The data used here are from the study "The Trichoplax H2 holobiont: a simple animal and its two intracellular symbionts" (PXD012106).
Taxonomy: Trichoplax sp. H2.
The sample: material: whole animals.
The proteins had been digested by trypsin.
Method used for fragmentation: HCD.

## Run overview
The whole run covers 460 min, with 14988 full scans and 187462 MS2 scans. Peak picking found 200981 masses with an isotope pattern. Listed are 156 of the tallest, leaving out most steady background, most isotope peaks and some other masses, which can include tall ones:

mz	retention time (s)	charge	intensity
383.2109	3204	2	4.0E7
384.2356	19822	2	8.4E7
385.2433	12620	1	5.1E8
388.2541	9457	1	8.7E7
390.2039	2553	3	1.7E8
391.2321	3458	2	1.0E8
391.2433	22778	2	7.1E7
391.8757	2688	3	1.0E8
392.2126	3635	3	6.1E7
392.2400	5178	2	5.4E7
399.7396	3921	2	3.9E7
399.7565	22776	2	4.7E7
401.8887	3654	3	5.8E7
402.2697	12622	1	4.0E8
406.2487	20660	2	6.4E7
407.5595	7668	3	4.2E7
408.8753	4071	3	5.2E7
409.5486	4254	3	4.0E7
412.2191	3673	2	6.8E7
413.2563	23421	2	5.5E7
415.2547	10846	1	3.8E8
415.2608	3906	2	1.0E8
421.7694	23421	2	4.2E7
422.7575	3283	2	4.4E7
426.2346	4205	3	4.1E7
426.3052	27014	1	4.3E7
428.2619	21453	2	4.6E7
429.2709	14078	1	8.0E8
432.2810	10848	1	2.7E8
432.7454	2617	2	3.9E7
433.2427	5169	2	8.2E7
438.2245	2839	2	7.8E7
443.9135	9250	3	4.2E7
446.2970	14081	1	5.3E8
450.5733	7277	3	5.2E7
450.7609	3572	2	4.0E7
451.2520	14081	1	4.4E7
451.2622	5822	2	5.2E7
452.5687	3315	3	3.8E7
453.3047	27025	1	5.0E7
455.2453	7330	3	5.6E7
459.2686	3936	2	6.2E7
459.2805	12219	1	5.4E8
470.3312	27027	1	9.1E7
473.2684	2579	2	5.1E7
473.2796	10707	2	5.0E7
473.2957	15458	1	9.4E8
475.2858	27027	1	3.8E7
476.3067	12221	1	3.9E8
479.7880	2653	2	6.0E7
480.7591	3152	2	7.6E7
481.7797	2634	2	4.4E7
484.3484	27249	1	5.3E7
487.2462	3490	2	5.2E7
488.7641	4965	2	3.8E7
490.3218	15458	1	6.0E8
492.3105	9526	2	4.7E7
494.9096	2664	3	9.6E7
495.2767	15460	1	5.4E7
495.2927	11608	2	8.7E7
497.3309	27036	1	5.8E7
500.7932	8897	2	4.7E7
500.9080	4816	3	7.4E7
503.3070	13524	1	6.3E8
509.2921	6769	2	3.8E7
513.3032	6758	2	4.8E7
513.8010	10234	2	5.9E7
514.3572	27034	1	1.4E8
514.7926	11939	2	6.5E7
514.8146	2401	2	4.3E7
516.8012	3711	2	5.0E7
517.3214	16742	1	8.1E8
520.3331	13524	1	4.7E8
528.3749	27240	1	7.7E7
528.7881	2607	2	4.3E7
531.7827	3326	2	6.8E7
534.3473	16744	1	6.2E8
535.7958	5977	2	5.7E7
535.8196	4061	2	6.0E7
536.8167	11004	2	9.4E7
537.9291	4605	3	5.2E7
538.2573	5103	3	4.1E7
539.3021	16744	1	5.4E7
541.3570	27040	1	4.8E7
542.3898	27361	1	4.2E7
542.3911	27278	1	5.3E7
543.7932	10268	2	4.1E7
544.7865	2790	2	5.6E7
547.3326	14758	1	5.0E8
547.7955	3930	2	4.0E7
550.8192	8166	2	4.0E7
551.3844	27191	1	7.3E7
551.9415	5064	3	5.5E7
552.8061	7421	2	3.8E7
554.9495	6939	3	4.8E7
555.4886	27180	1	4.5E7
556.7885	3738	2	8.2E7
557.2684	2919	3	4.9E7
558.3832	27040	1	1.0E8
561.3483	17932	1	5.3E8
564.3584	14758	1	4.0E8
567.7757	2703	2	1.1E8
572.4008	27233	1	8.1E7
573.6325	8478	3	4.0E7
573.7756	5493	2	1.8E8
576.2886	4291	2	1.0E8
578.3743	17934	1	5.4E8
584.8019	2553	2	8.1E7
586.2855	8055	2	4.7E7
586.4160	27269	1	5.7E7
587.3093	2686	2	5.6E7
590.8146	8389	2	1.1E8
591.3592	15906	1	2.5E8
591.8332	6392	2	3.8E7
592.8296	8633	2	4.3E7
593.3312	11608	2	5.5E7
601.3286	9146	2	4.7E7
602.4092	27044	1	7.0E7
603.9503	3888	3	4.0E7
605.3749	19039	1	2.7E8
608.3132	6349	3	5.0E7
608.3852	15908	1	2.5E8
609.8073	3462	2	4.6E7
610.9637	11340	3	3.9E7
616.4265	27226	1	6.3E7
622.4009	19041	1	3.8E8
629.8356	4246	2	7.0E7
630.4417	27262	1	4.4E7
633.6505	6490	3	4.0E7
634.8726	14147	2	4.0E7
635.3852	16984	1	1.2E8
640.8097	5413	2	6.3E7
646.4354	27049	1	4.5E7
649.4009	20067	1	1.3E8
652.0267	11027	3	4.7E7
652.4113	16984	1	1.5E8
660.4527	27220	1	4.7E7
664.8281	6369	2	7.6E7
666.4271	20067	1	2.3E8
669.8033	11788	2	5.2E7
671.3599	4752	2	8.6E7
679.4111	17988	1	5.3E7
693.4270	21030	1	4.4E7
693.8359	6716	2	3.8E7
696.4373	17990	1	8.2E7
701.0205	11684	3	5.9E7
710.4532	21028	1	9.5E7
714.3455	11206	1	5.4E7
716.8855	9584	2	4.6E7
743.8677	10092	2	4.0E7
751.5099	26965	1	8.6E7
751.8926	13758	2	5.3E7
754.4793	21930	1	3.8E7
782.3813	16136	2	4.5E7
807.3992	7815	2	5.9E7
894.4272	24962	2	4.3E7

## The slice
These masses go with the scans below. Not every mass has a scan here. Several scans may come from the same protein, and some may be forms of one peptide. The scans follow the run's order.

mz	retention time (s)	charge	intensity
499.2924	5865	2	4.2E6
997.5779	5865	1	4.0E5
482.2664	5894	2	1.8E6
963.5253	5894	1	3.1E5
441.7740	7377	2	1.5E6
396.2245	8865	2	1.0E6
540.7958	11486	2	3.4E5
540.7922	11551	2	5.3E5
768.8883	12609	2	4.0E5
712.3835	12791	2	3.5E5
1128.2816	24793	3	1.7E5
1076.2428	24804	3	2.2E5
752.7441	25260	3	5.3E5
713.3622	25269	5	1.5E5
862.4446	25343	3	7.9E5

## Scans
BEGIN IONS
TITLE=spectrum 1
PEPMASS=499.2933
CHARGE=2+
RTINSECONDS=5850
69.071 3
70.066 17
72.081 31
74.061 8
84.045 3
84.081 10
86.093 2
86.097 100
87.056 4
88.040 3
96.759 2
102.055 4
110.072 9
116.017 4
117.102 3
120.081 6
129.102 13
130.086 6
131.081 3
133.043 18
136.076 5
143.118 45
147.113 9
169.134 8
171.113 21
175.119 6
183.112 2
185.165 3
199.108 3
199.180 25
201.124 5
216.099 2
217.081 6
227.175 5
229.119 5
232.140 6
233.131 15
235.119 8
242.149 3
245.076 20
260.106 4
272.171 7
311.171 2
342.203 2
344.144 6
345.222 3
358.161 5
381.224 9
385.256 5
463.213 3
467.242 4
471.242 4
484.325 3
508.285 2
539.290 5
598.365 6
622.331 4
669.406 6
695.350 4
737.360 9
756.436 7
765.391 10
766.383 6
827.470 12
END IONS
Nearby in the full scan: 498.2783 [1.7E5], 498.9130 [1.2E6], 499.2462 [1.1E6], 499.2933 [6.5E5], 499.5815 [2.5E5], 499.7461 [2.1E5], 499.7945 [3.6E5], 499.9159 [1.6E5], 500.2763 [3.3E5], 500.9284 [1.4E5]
Peaks accounted for: 70.07: imm(P), 72.08: imm(V), 86.10: imm(L/I), 87.06: imm(N), 143.12: a2, 171.11: b2, 175.12: y1, 242.15: b3, 272.17: y2, 311.17: b4-H2O, 385.26: y3, 484.33: y4, 598.37: y5, 669.41: y6, 756.44: y7, 827.47: y8
Candidate: AVASANVLPR - firm, 99%
Probably co-isolated: ILDEVC(+57.02)PESAPHK (3+), giving 147.11: y1, 227.18: b2, 342.20: b3, 381.22: y3, 471.24: b4, 539.29: y5, 765.39: y7

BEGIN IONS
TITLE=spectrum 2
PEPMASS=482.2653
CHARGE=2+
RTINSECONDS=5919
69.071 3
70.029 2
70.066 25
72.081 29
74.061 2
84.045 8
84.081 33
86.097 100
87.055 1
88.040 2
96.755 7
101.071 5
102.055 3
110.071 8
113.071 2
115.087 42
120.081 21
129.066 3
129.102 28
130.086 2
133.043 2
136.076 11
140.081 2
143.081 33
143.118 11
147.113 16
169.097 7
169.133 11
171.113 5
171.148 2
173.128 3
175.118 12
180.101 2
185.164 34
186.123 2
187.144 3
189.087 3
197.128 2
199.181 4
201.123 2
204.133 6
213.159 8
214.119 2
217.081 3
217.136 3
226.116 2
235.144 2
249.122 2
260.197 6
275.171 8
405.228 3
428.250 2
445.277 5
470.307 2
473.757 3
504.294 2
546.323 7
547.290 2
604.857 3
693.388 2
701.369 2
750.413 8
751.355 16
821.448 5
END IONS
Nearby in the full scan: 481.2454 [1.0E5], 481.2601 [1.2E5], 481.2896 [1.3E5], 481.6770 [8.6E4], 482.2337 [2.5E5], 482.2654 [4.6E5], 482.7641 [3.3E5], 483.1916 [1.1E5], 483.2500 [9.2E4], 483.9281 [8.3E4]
Peaks accounted for: 74.06: imm(T), 84.08: imm(K-NH3), 86.10: imm(L/I), 101.07: AG-CO internal, 115.09: a2, 120.08: imm(F), 129.07: AG internal, 129.10: y1-H2O, 130.09: y1-NH3, 143.08: b2, 143.12: GL-CO internal, 147.11: y1, 171.11: GL internal, 186.12: a3, 204.13: y2, 214.12: b3, 249.12: FT internal, 275.17: y3, 428.25: y5-NH3, 445.28: y5, 473.76: precursor-NH3^2, 546.32: y6, 693.39: y7, 750.41: y8, 821.45: y9
Candidate: AAAGFTGLAGK - firm, 99%

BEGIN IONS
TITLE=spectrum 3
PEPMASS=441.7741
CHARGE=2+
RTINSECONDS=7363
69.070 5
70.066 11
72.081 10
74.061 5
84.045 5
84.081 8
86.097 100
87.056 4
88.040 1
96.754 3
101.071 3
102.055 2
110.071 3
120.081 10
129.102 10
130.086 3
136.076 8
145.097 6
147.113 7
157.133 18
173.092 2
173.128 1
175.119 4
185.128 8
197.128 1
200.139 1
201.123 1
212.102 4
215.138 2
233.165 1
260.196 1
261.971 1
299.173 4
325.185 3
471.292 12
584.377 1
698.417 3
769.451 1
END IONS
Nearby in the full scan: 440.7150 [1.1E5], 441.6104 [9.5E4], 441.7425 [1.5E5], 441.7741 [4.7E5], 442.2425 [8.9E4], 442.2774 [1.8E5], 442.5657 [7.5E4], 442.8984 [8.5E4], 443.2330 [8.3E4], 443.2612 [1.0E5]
Peaks accounted for: 70.07: imm(P), 84.08: imm(K-NH3), 86.10: imm(L/I), 87.06: imm(N), 129.10: y1-H2O, 130.09: y1-NH3, 147.11: y1, 157.13: a2, 185.13: b2, 212.10: PN internal, 260.20: y2, 299.17: b3, 325.19: NLP internal, 471.29: y4, 584.38: y5, 698.42: y6, 769.45: y7
Candidate: IANLPNIK - firm, 99%

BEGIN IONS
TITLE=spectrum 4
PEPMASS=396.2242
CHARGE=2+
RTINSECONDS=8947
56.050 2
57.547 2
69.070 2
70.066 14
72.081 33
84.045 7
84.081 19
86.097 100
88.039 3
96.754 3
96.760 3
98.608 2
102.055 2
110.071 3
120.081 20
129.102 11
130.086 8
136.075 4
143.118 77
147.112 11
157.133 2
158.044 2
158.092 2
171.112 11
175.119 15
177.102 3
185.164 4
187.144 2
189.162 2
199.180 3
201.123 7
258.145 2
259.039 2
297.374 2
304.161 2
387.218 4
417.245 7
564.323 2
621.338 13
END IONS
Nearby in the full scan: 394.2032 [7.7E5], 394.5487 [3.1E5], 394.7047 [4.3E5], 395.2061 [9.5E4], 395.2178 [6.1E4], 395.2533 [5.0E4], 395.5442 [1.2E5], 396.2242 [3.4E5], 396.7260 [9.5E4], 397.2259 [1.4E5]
Peaks accounted for: 84.05: imm(E-H2O), 86.10: imm(L/I), 102.06: imm(E), 120.08: imm(F), 143.12: a2, 158.09: y1-NH3, 171.11: b2, 175.12: y1, 304.16: y2, 387.22: precursor-H2O^2, 417.25: y3, 564.32: y4, 621.34: y5
Candidate: GLGFLER - fair, 75%; or another sequence or form - speculative, 25%

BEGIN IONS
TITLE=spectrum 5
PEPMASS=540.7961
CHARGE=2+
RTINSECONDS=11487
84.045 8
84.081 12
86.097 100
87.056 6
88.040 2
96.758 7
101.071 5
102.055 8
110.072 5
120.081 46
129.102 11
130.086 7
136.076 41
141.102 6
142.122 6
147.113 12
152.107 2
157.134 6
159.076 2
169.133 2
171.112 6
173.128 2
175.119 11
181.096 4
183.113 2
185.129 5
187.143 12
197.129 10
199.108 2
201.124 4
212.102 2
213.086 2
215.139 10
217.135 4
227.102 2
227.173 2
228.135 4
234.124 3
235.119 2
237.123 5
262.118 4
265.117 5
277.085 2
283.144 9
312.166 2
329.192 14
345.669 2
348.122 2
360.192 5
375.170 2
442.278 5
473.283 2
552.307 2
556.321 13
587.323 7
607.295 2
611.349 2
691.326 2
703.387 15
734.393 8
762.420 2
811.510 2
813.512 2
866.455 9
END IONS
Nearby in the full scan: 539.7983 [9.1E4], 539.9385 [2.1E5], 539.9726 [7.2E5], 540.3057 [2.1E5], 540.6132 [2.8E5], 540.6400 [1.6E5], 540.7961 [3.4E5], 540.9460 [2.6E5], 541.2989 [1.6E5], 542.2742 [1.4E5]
Peaks accounted for: 86.10: imm(L/I), 87.06: imm(N), 120.08: imm(F), 136.08: imm(Y), 175.12: y1, 187.14: a2, 197.13: b2-H2O, 215.14: b2, 228.14: NI internal, 234.12: FN-CO internal, 237.12: TY-CO internal, 262.12: FN internal, 265.12: TY internal, 312.17: y3-NH3, 329.19: y3, 360.19: b3-H2O, 442.28: y4, 556.32: y5, 703.39: y6, 734.39: b6-H2O, 866.46: y7
Candidate: LTYFNIPGR - firm, 99%

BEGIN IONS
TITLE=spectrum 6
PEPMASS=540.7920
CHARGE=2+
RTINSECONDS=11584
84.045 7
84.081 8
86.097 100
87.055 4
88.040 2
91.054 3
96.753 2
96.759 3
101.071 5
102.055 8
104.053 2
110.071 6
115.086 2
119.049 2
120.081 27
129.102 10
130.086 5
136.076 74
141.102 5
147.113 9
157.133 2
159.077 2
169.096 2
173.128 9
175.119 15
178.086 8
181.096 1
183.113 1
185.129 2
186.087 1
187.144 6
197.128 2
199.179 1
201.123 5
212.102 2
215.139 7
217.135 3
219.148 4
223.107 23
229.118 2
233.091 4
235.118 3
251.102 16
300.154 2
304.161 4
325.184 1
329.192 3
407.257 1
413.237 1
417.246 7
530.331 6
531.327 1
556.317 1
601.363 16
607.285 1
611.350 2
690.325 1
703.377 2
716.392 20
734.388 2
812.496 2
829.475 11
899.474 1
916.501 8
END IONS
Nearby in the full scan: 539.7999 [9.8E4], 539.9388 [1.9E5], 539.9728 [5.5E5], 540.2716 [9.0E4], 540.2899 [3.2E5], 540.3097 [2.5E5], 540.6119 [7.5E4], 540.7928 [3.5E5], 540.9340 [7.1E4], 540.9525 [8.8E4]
The same precursor as scan 5, but 2 min later. The peaks in common include that scan's b2, y1, y3, y5 and y6.
Peaks accounted for: 86.10: imm(L/I), 87.06: imm(N), 120.08: imm(F), 136.08: imm(Y), 175.12: y1, 187.14: a2, 197.13: b2-H2O, 215.14: b2, 325.18: NIP internal, 329.19: y3, 556.32: y5, 703.38: y6, 734.39: b6-H2O
Candidate: LTYFNIPGR - fair, 80%; or another sequence or form - speculative, 20%

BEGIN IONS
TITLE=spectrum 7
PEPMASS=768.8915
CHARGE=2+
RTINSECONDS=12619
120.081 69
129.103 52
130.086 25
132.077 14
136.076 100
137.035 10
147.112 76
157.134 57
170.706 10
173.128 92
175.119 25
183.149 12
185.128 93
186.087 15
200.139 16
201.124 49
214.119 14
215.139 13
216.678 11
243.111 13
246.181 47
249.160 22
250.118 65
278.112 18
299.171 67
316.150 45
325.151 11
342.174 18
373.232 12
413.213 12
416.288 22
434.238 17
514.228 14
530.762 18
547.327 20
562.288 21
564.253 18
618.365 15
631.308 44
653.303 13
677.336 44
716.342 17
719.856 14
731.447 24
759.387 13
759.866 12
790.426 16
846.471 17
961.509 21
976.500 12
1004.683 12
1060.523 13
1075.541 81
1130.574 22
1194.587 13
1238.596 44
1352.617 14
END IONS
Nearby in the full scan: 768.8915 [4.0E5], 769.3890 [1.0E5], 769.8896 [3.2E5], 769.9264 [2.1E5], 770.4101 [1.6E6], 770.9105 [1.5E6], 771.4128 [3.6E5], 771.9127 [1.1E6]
Peaks accounted for: 129.10: y1-H2O, 130.09: y1-NH3, 136.08: imm(Y), 147.11: y1, 157.13: a2, 185.13: b2, 186.09: AN internal, 246.18: y2, 250.12: NY-CO internal, 278.11: NY internal, 299.17: b3, 416.29: y4, 547.33: y5, 618.37: y6, 731.45: y7, 846.47: y8, 961.51: y9, 1075.54: y10, 1238.60: y11
Candidate: LANYNDDLAMAVVK - firm, 99%

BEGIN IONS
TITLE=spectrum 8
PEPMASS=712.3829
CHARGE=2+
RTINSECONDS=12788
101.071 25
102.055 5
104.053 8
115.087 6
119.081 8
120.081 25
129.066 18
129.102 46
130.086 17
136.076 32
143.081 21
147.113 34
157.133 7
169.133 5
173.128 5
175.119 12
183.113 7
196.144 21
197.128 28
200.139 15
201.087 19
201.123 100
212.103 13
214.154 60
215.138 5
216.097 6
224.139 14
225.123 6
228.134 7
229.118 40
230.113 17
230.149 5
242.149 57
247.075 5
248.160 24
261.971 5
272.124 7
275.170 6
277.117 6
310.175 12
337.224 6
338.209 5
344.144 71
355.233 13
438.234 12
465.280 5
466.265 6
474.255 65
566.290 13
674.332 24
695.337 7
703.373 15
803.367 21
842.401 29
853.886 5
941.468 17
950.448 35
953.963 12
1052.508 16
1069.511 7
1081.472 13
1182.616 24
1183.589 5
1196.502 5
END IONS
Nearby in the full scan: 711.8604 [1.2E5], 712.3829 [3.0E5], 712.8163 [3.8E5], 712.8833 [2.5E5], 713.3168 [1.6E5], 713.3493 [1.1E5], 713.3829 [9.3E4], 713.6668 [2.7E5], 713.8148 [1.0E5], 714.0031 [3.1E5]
Peaks accounted for: 101.07: a1, 102.06: imm(E), 120.08: imm(F), 129.10: y1-H2O, 130.09: y1-NH3, 136.08: imm(Y), 147.11: y1, 214.15: a2, 224.14: b2-H2O, 225.12: b2-NH3, 242.15: b2, 275.17: y2, 337.22: b3-H2O, 338.21: b3-NH3, 355.23: b3, 438.23: y3, 465.28: b4-H2O, 466.27: b4-NH3, 566.29: y4, 695.34: y5, 703.37: precursor-H2O^2, 842.40: y6, 941.47: y7, 1052.51: y8-NH3, 1182.62: y9
Candidate: QILQVFEQYQK - firm, 99%
Probably co-isolated: DLDMFEAEPETK (2+), giving 229.12: b2, 248.16: y2, 344.14: b3, 474.26: y4, 674.33: y6, 950.45: y8

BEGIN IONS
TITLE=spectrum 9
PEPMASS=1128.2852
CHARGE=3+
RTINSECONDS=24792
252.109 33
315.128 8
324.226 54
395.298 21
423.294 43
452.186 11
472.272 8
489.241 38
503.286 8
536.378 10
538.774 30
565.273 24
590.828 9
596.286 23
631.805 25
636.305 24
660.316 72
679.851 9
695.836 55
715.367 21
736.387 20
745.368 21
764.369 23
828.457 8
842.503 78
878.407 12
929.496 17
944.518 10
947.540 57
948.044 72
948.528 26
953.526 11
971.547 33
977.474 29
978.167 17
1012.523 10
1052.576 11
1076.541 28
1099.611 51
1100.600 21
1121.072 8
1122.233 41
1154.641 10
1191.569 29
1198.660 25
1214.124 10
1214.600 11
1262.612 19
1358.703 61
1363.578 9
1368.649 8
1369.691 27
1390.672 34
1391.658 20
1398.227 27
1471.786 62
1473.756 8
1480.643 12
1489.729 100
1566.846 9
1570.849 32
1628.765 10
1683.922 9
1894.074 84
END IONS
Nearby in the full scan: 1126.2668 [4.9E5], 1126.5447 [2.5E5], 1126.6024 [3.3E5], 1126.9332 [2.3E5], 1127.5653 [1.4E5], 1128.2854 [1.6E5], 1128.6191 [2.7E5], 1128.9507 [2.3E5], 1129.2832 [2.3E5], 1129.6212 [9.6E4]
Peaks accounted for: 252.11: b2, 315.13: NAE internal, 324.23: PLL internal, 423.29: VPLL internal, 452.19: b4, 489.24: b9^2, 536.38: PLLVL internal, 538.77: b10^2, 565.27: b5, 596.29: b11^2, 631.81: b12^2, 636.31: b6, 660.32: b13^2, 679.85: y11^2, 695.84: b14^2, 745.37: b15^2, 764.37: b7, 842.50: y7, 878.41: b8, 947.54: y16^2, 948.04: y16^2 iso1, 971.55: y8, 977.47: b9, 1076.54: b10, 1099.61: y9, 1191.57: b11, 1262.61: b12, 1358.70: y11, 1390.67: b14, 1471.79: y12, 1489.73: b15, 1570.85: y13, 1683.92: y14, 1894.07: y16
Candidate: HNAELAQNVVDAGAVPLLVLC(+57.02)VQEPELSLKR - good, 90%

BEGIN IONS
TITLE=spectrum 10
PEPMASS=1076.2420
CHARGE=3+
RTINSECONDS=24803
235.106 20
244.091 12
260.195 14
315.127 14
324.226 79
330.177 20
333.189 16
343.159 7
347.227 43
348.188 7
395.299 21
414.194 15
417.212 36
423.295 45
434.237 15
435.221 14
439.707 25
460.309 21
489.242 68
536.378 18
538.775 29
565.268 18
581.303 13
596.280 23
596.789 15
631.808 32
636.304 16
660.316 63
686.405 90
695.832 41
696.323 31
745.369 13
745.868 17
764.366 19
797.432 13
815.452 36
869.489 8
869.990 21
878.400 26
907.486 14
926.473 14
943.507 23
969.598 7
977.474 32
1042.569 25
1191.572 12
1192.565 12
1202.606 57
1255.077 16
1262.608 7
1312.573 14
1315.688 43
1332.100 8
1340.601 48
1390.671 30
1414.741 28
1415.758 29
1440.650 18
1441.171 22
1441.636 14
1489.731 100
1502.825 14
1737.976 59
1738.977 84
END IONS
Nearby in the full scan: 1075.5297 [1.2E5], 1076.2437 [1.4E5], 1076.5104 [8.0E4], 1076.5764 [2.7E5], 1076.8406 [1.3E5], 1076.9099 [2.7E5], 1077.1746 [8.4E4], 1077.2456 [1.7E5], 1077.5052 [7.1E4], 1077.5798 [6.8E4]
Against scan 9, the neutral mass is about 156.13 Da lighter. Shared peaks include scan 9's b11^2, b12, b12^2, b13^2, b14, b14^2, b15 and b15^2. Moved by the same mass, divided by the ion's charge: scan 9's y13 to 1414.74 (y12 here), y16 to 1737.98 (y15 here), y16^2 to 869.49 (y15^2 here).
Peaks accounted for: 244.09: DAG internal, 260.20: y2, 315.13: NAE internal, 324.23: PLL internal, 343.16: VDAG internal, 347.23: y3, 423.30: VPLL internal, 439.71: b8^2, 460.31: y4, 489.24: b9^2, 536.38: PLLVL internal, 538.78: b10^2, 565.27: b5, 596.28: b11^2, 631.81: b12^2, 636.30: b6, 660.32: b13^2, 686.41: y6, 695.83: b14^2, 745.37: b15^2, 745.87: b15^2 iso1, 764.37: b7, 797.43: y7-H2O, 815.45: y7, 869.49: y15^2, 878.40: b8, 926.47: y8-NH3, 943.51: y8, 977.47: b9, 1042.57: y9, 1191.57: b11, 1192.57: b11 iso1, 1202.61: y10, 1262.61: b12, 1315.69: y11, 1390.67: b14, 1414.74: y12, 1489.73: b15, 1737.98: y15, 1738.98: y15 iso1
Candidate: HNAELAQNVVDAGAVPLLVLC(+57.02)VQEPELSLK - firm, 99%

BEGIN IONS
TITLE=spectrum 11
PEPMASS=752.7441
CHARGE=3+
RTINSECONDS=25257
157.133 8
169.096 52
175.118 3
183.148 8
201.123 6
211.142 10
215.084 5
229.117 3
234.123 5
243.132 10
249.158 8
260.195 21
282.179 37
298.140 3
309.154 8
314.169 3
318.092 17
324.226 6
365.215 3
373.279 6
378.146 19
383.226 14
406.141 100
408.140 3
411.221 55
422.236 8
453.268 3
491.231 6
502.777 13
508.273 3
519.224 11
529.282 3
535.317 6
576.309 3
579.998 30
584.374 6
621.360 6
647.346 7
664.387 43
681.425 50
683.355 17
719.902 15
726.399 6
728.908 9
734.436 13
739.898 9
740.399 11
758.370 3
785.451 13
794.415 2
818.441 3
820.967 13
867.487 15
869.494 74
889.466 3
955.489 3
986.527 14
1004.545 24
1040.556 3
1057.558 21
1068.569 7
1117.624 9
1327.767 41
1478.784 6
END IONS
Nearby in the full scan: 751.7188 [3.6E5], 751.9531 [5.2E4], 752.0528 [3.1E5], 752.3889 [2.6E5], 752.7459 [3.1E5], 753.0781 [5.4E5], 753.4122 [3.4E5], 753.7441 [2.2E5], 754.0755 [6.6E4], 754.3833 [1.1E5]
Peaks accounted for: 169.10: PA internal, 183.15: LP-CO internal, 211.14: LP internal, 215.08: a2, 243.13: LE internal, 260.20: y2, 282.18: LPA internal, 309.15: PPN internal, 314.17: ALE internal, 324.23: PLL internal, 373.28: y3, 378.15: a3, 406.14: b3, 411.22: PALE internal, 422.24: PPNI internal, 453.27: LEPL internal, 491.23: a4, 502.78: y9^2, 508.27: PALEP internal, 519.22: b4, 535.32: PPNIL internal, 576.31: PLLHD internal, 584.37: y5, 621.36: PALEPL internal, 647.35: PLLHDA internal, 664.39: y12^2, 681.43: y6, 719.90: y13-H2O^2, 728.91: y13^2, 785.45: y14^2, 820.97: y15^2, 867.49: y8, 869.49: y16^2, 1004.55: y9, 1117.62: y10, 1327.77: y12
Candidate: C(+39.99)VYLPALEPLLHDAPPNILK - fair, 70%; or another sequence or form - speculative, 30%

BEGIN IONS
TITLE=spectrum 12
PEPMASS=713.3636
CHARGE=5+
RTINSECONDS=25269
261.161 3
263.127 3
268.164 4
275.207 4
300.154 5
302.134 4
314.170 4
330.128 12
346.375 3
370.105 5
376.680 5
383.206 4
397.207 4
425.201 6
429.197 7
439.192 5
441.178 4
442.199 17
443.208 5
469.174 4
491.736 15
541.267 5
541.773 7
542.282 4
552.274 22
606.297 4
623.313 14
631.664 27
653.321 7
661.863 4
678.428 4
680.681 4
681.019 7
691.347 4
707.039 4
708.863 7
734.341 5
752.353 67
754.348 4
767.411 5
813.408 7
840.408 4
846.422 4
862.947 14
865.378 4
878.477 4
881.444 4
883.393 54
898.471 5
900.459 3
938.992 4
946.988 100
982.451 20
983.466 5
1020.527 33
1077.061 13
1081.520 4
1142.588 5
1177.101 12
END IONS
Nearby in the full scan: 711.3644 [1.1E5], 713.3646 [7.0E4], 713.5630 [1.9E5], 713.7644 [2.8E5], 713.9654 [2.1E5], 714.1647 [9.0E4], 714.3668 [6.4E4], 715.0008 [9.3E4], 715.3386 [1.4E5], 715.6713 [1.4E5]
Peaks accounted for: 268.16: PAV internal, 275.21: y2, 300.15: DLA internal, 302.13: SVD internal, 314.17: LAE internal, 330.13: EAE internal, 376.68: b7^2, 429.20: DLAE internal, 439.19: b4, 442.20: b8^2, 443.21: EAEI internal, 491.74: b9^2, 541.27: b10^2, 541.77: b10^2 iso1, 552.27: b5, 623.31: b6, 631.66: y16^3, 680.68: y17^3, 681.02: y17^3 iso1, 734.34: b7-H2O, 752.35: b7, 813.41: y13^2, 862.95: y14^2, 865.38: b8-H2O, 883.39: b8, 898.47: y15^2, 946.99: y16^2, 982.45: b9, 1020.53: y17^2, 1077.06: y18^2, 1081.52: b10, 1142.59: y30^3, 1177.10: y20^2
Candidate: HSVDLAEMVVEAEIFPAVLNC(+57.02)LKDTDEYVKK - firm, 99%

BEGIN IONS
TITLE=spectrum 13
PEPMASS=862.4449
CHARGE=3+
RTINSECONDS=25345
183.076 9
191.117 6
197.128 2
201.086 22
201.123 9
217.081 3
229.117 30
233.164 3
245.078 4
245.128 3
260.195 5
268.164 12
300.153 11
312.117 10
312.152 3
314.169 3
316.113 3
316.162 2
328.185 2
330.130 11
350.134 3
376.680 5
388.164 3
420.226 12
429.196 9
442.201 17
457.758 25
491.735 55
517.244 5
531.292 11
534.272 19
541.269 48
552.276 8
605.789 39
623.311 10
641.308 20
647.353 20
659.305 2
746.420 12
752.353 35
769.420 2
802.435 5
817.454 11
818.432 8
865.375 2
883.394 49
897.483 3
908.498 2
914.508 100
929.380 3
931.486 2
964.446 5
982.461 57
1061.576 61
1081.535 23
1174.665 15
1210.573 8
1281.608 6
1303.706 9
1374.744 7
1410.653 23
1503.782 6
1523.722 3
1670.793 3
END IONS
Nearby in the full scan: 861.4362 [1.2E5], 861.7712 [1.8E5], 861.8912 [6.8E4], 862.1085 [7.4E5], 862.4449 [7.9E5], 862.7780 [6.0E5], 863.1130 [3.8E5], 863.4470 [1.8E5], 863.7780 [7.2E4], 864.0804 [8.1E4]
Peaks accounted for: 183.08: AE-H2O internal, 201.09: AE internal, 201.12: DL-CO internal, 229.12: DL internal, 245.13: FP internal, 260.20: y2, 268.16: PAV internal, 300.15: DLA internal, 312.12: EAE-H2O internal, 314.17: LAE internal, 316.16: FPA internal, 328.19: VDL internal, 330.13: EAE internal, 376.68: b7^2, 388.16: LNC(+57.02) internal, 420.23: y3, 429.20: DLAE internal, 442.20: b8^2, 457.76: y8^2, 491.74: b9^2, 517.24: y4-NH3, 531.29: y9^2, 534.27: y4, 541.27: b10^2, 552.28: b5, 605.79: b11^2, 623.31: b6, 641.31: b12^2, 647.35: y5, 746.42: y6, 752.35: b7, 817.45: y7, 883.39: b8, 897.48: y8-NH3, 914.51: y8, 964.45: b9-H2O, 982.46: b9, 1061.58: y9, 1081.54: b10, 1174.67: y10, 1210.57: b11, 1281.61: b12, 1303.71: y11, 1374.74: y12, 1410.65: b13, 1503.78: y13, 1523.72: b14, 1670.79: b15
Candidate: HSVDLAEMVVEAEIFPAVLNC(+57.02)LK picked at isotope +1 - firm, 99%

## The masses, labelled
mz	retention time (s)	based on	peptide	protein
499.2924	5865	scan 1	AVASANVLPR	Sperm-associated antigen 6 (B3RQJ5)
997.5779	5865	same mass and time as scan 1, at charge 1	AVASANVLPR	Sperm-associated antigen 6 (B3RQJ5)
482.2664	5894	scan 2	AAAGFTGLAGK	glutathione transferase (B3S7H8)
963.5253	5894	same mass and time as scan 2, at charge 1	AAAGFTGLAGK	glutathione transferase (B3S7H8)
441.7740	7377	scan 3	IANLPNIK	glutathione transferase (B3S7H8)
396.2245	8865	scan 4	GLGFLER (uncertain)	glutathione transferase (B3S7H8), if the peptide is right
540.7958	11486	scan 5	LTYFNIPGR	glutathione transferase (B3S7H8)
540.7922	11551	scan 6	LTYFNIPGR (uncertain)	glutathione transferase (B3S7H8), if the peptide is right
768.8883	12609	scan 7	LANYNDDLAMAVVK	Sperm-associated antigen 6 (B3RQJ5)
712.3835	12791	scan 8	QILQVFEQYQK	Sperm-associated antigen 6 (B3RQJ5)
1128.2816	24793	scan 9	HNAELAQNVVDAGAVPLLVLC(+57.02)VQEPELSLKR	Sperm-associated antigen 6 (B3RQJ5)
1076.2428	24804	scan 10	HNAELAQNVVDAGAVPLLVLC(+57.02)VQEPELSLK	Sperm-associated antigen 6 (B3RQJ5)
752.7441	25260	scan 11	C(+39.99)VYLPALEPLLHDAPPNILK (uncertain)	Sperm-associated antigen 6 (B3RQJ5), if the peptide is right
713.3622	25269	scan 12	HSVDLAEMVVEAEIFPAVLNC(+57.02)LKDTDEYVKK	Sperm-associated antigen 6 (B3RQJ5)
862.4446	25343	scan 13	HSVDLAEMVVEAEIFPAVLNC(+57.02)LK picked at isotope +1	Sperm-associated antigen 6 (B3RQJ5)

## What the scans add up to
- Scans 1, 7, 8, 9, 10, 12 and 13: 7 peptides of Sperm-associated antigen 6 (TRIADDRAFT_50106, B3RQJ5, Trichoplax adhaerens). These scans cover residues 5-15, 68-81, 155-185, 239-269 and 373-382 of its 508 residues. Scan 11 may belong here too.
- Scans 2, 3 and 5: 3 peptides of glutathione transferase (TRIADDRAFT_60170, B3S7H8, Trichoplax adhaerens). These scans cover residues 6-14, 72-82 and 189-196 of its 204 residues. Scans 4 and 6 may belong here too.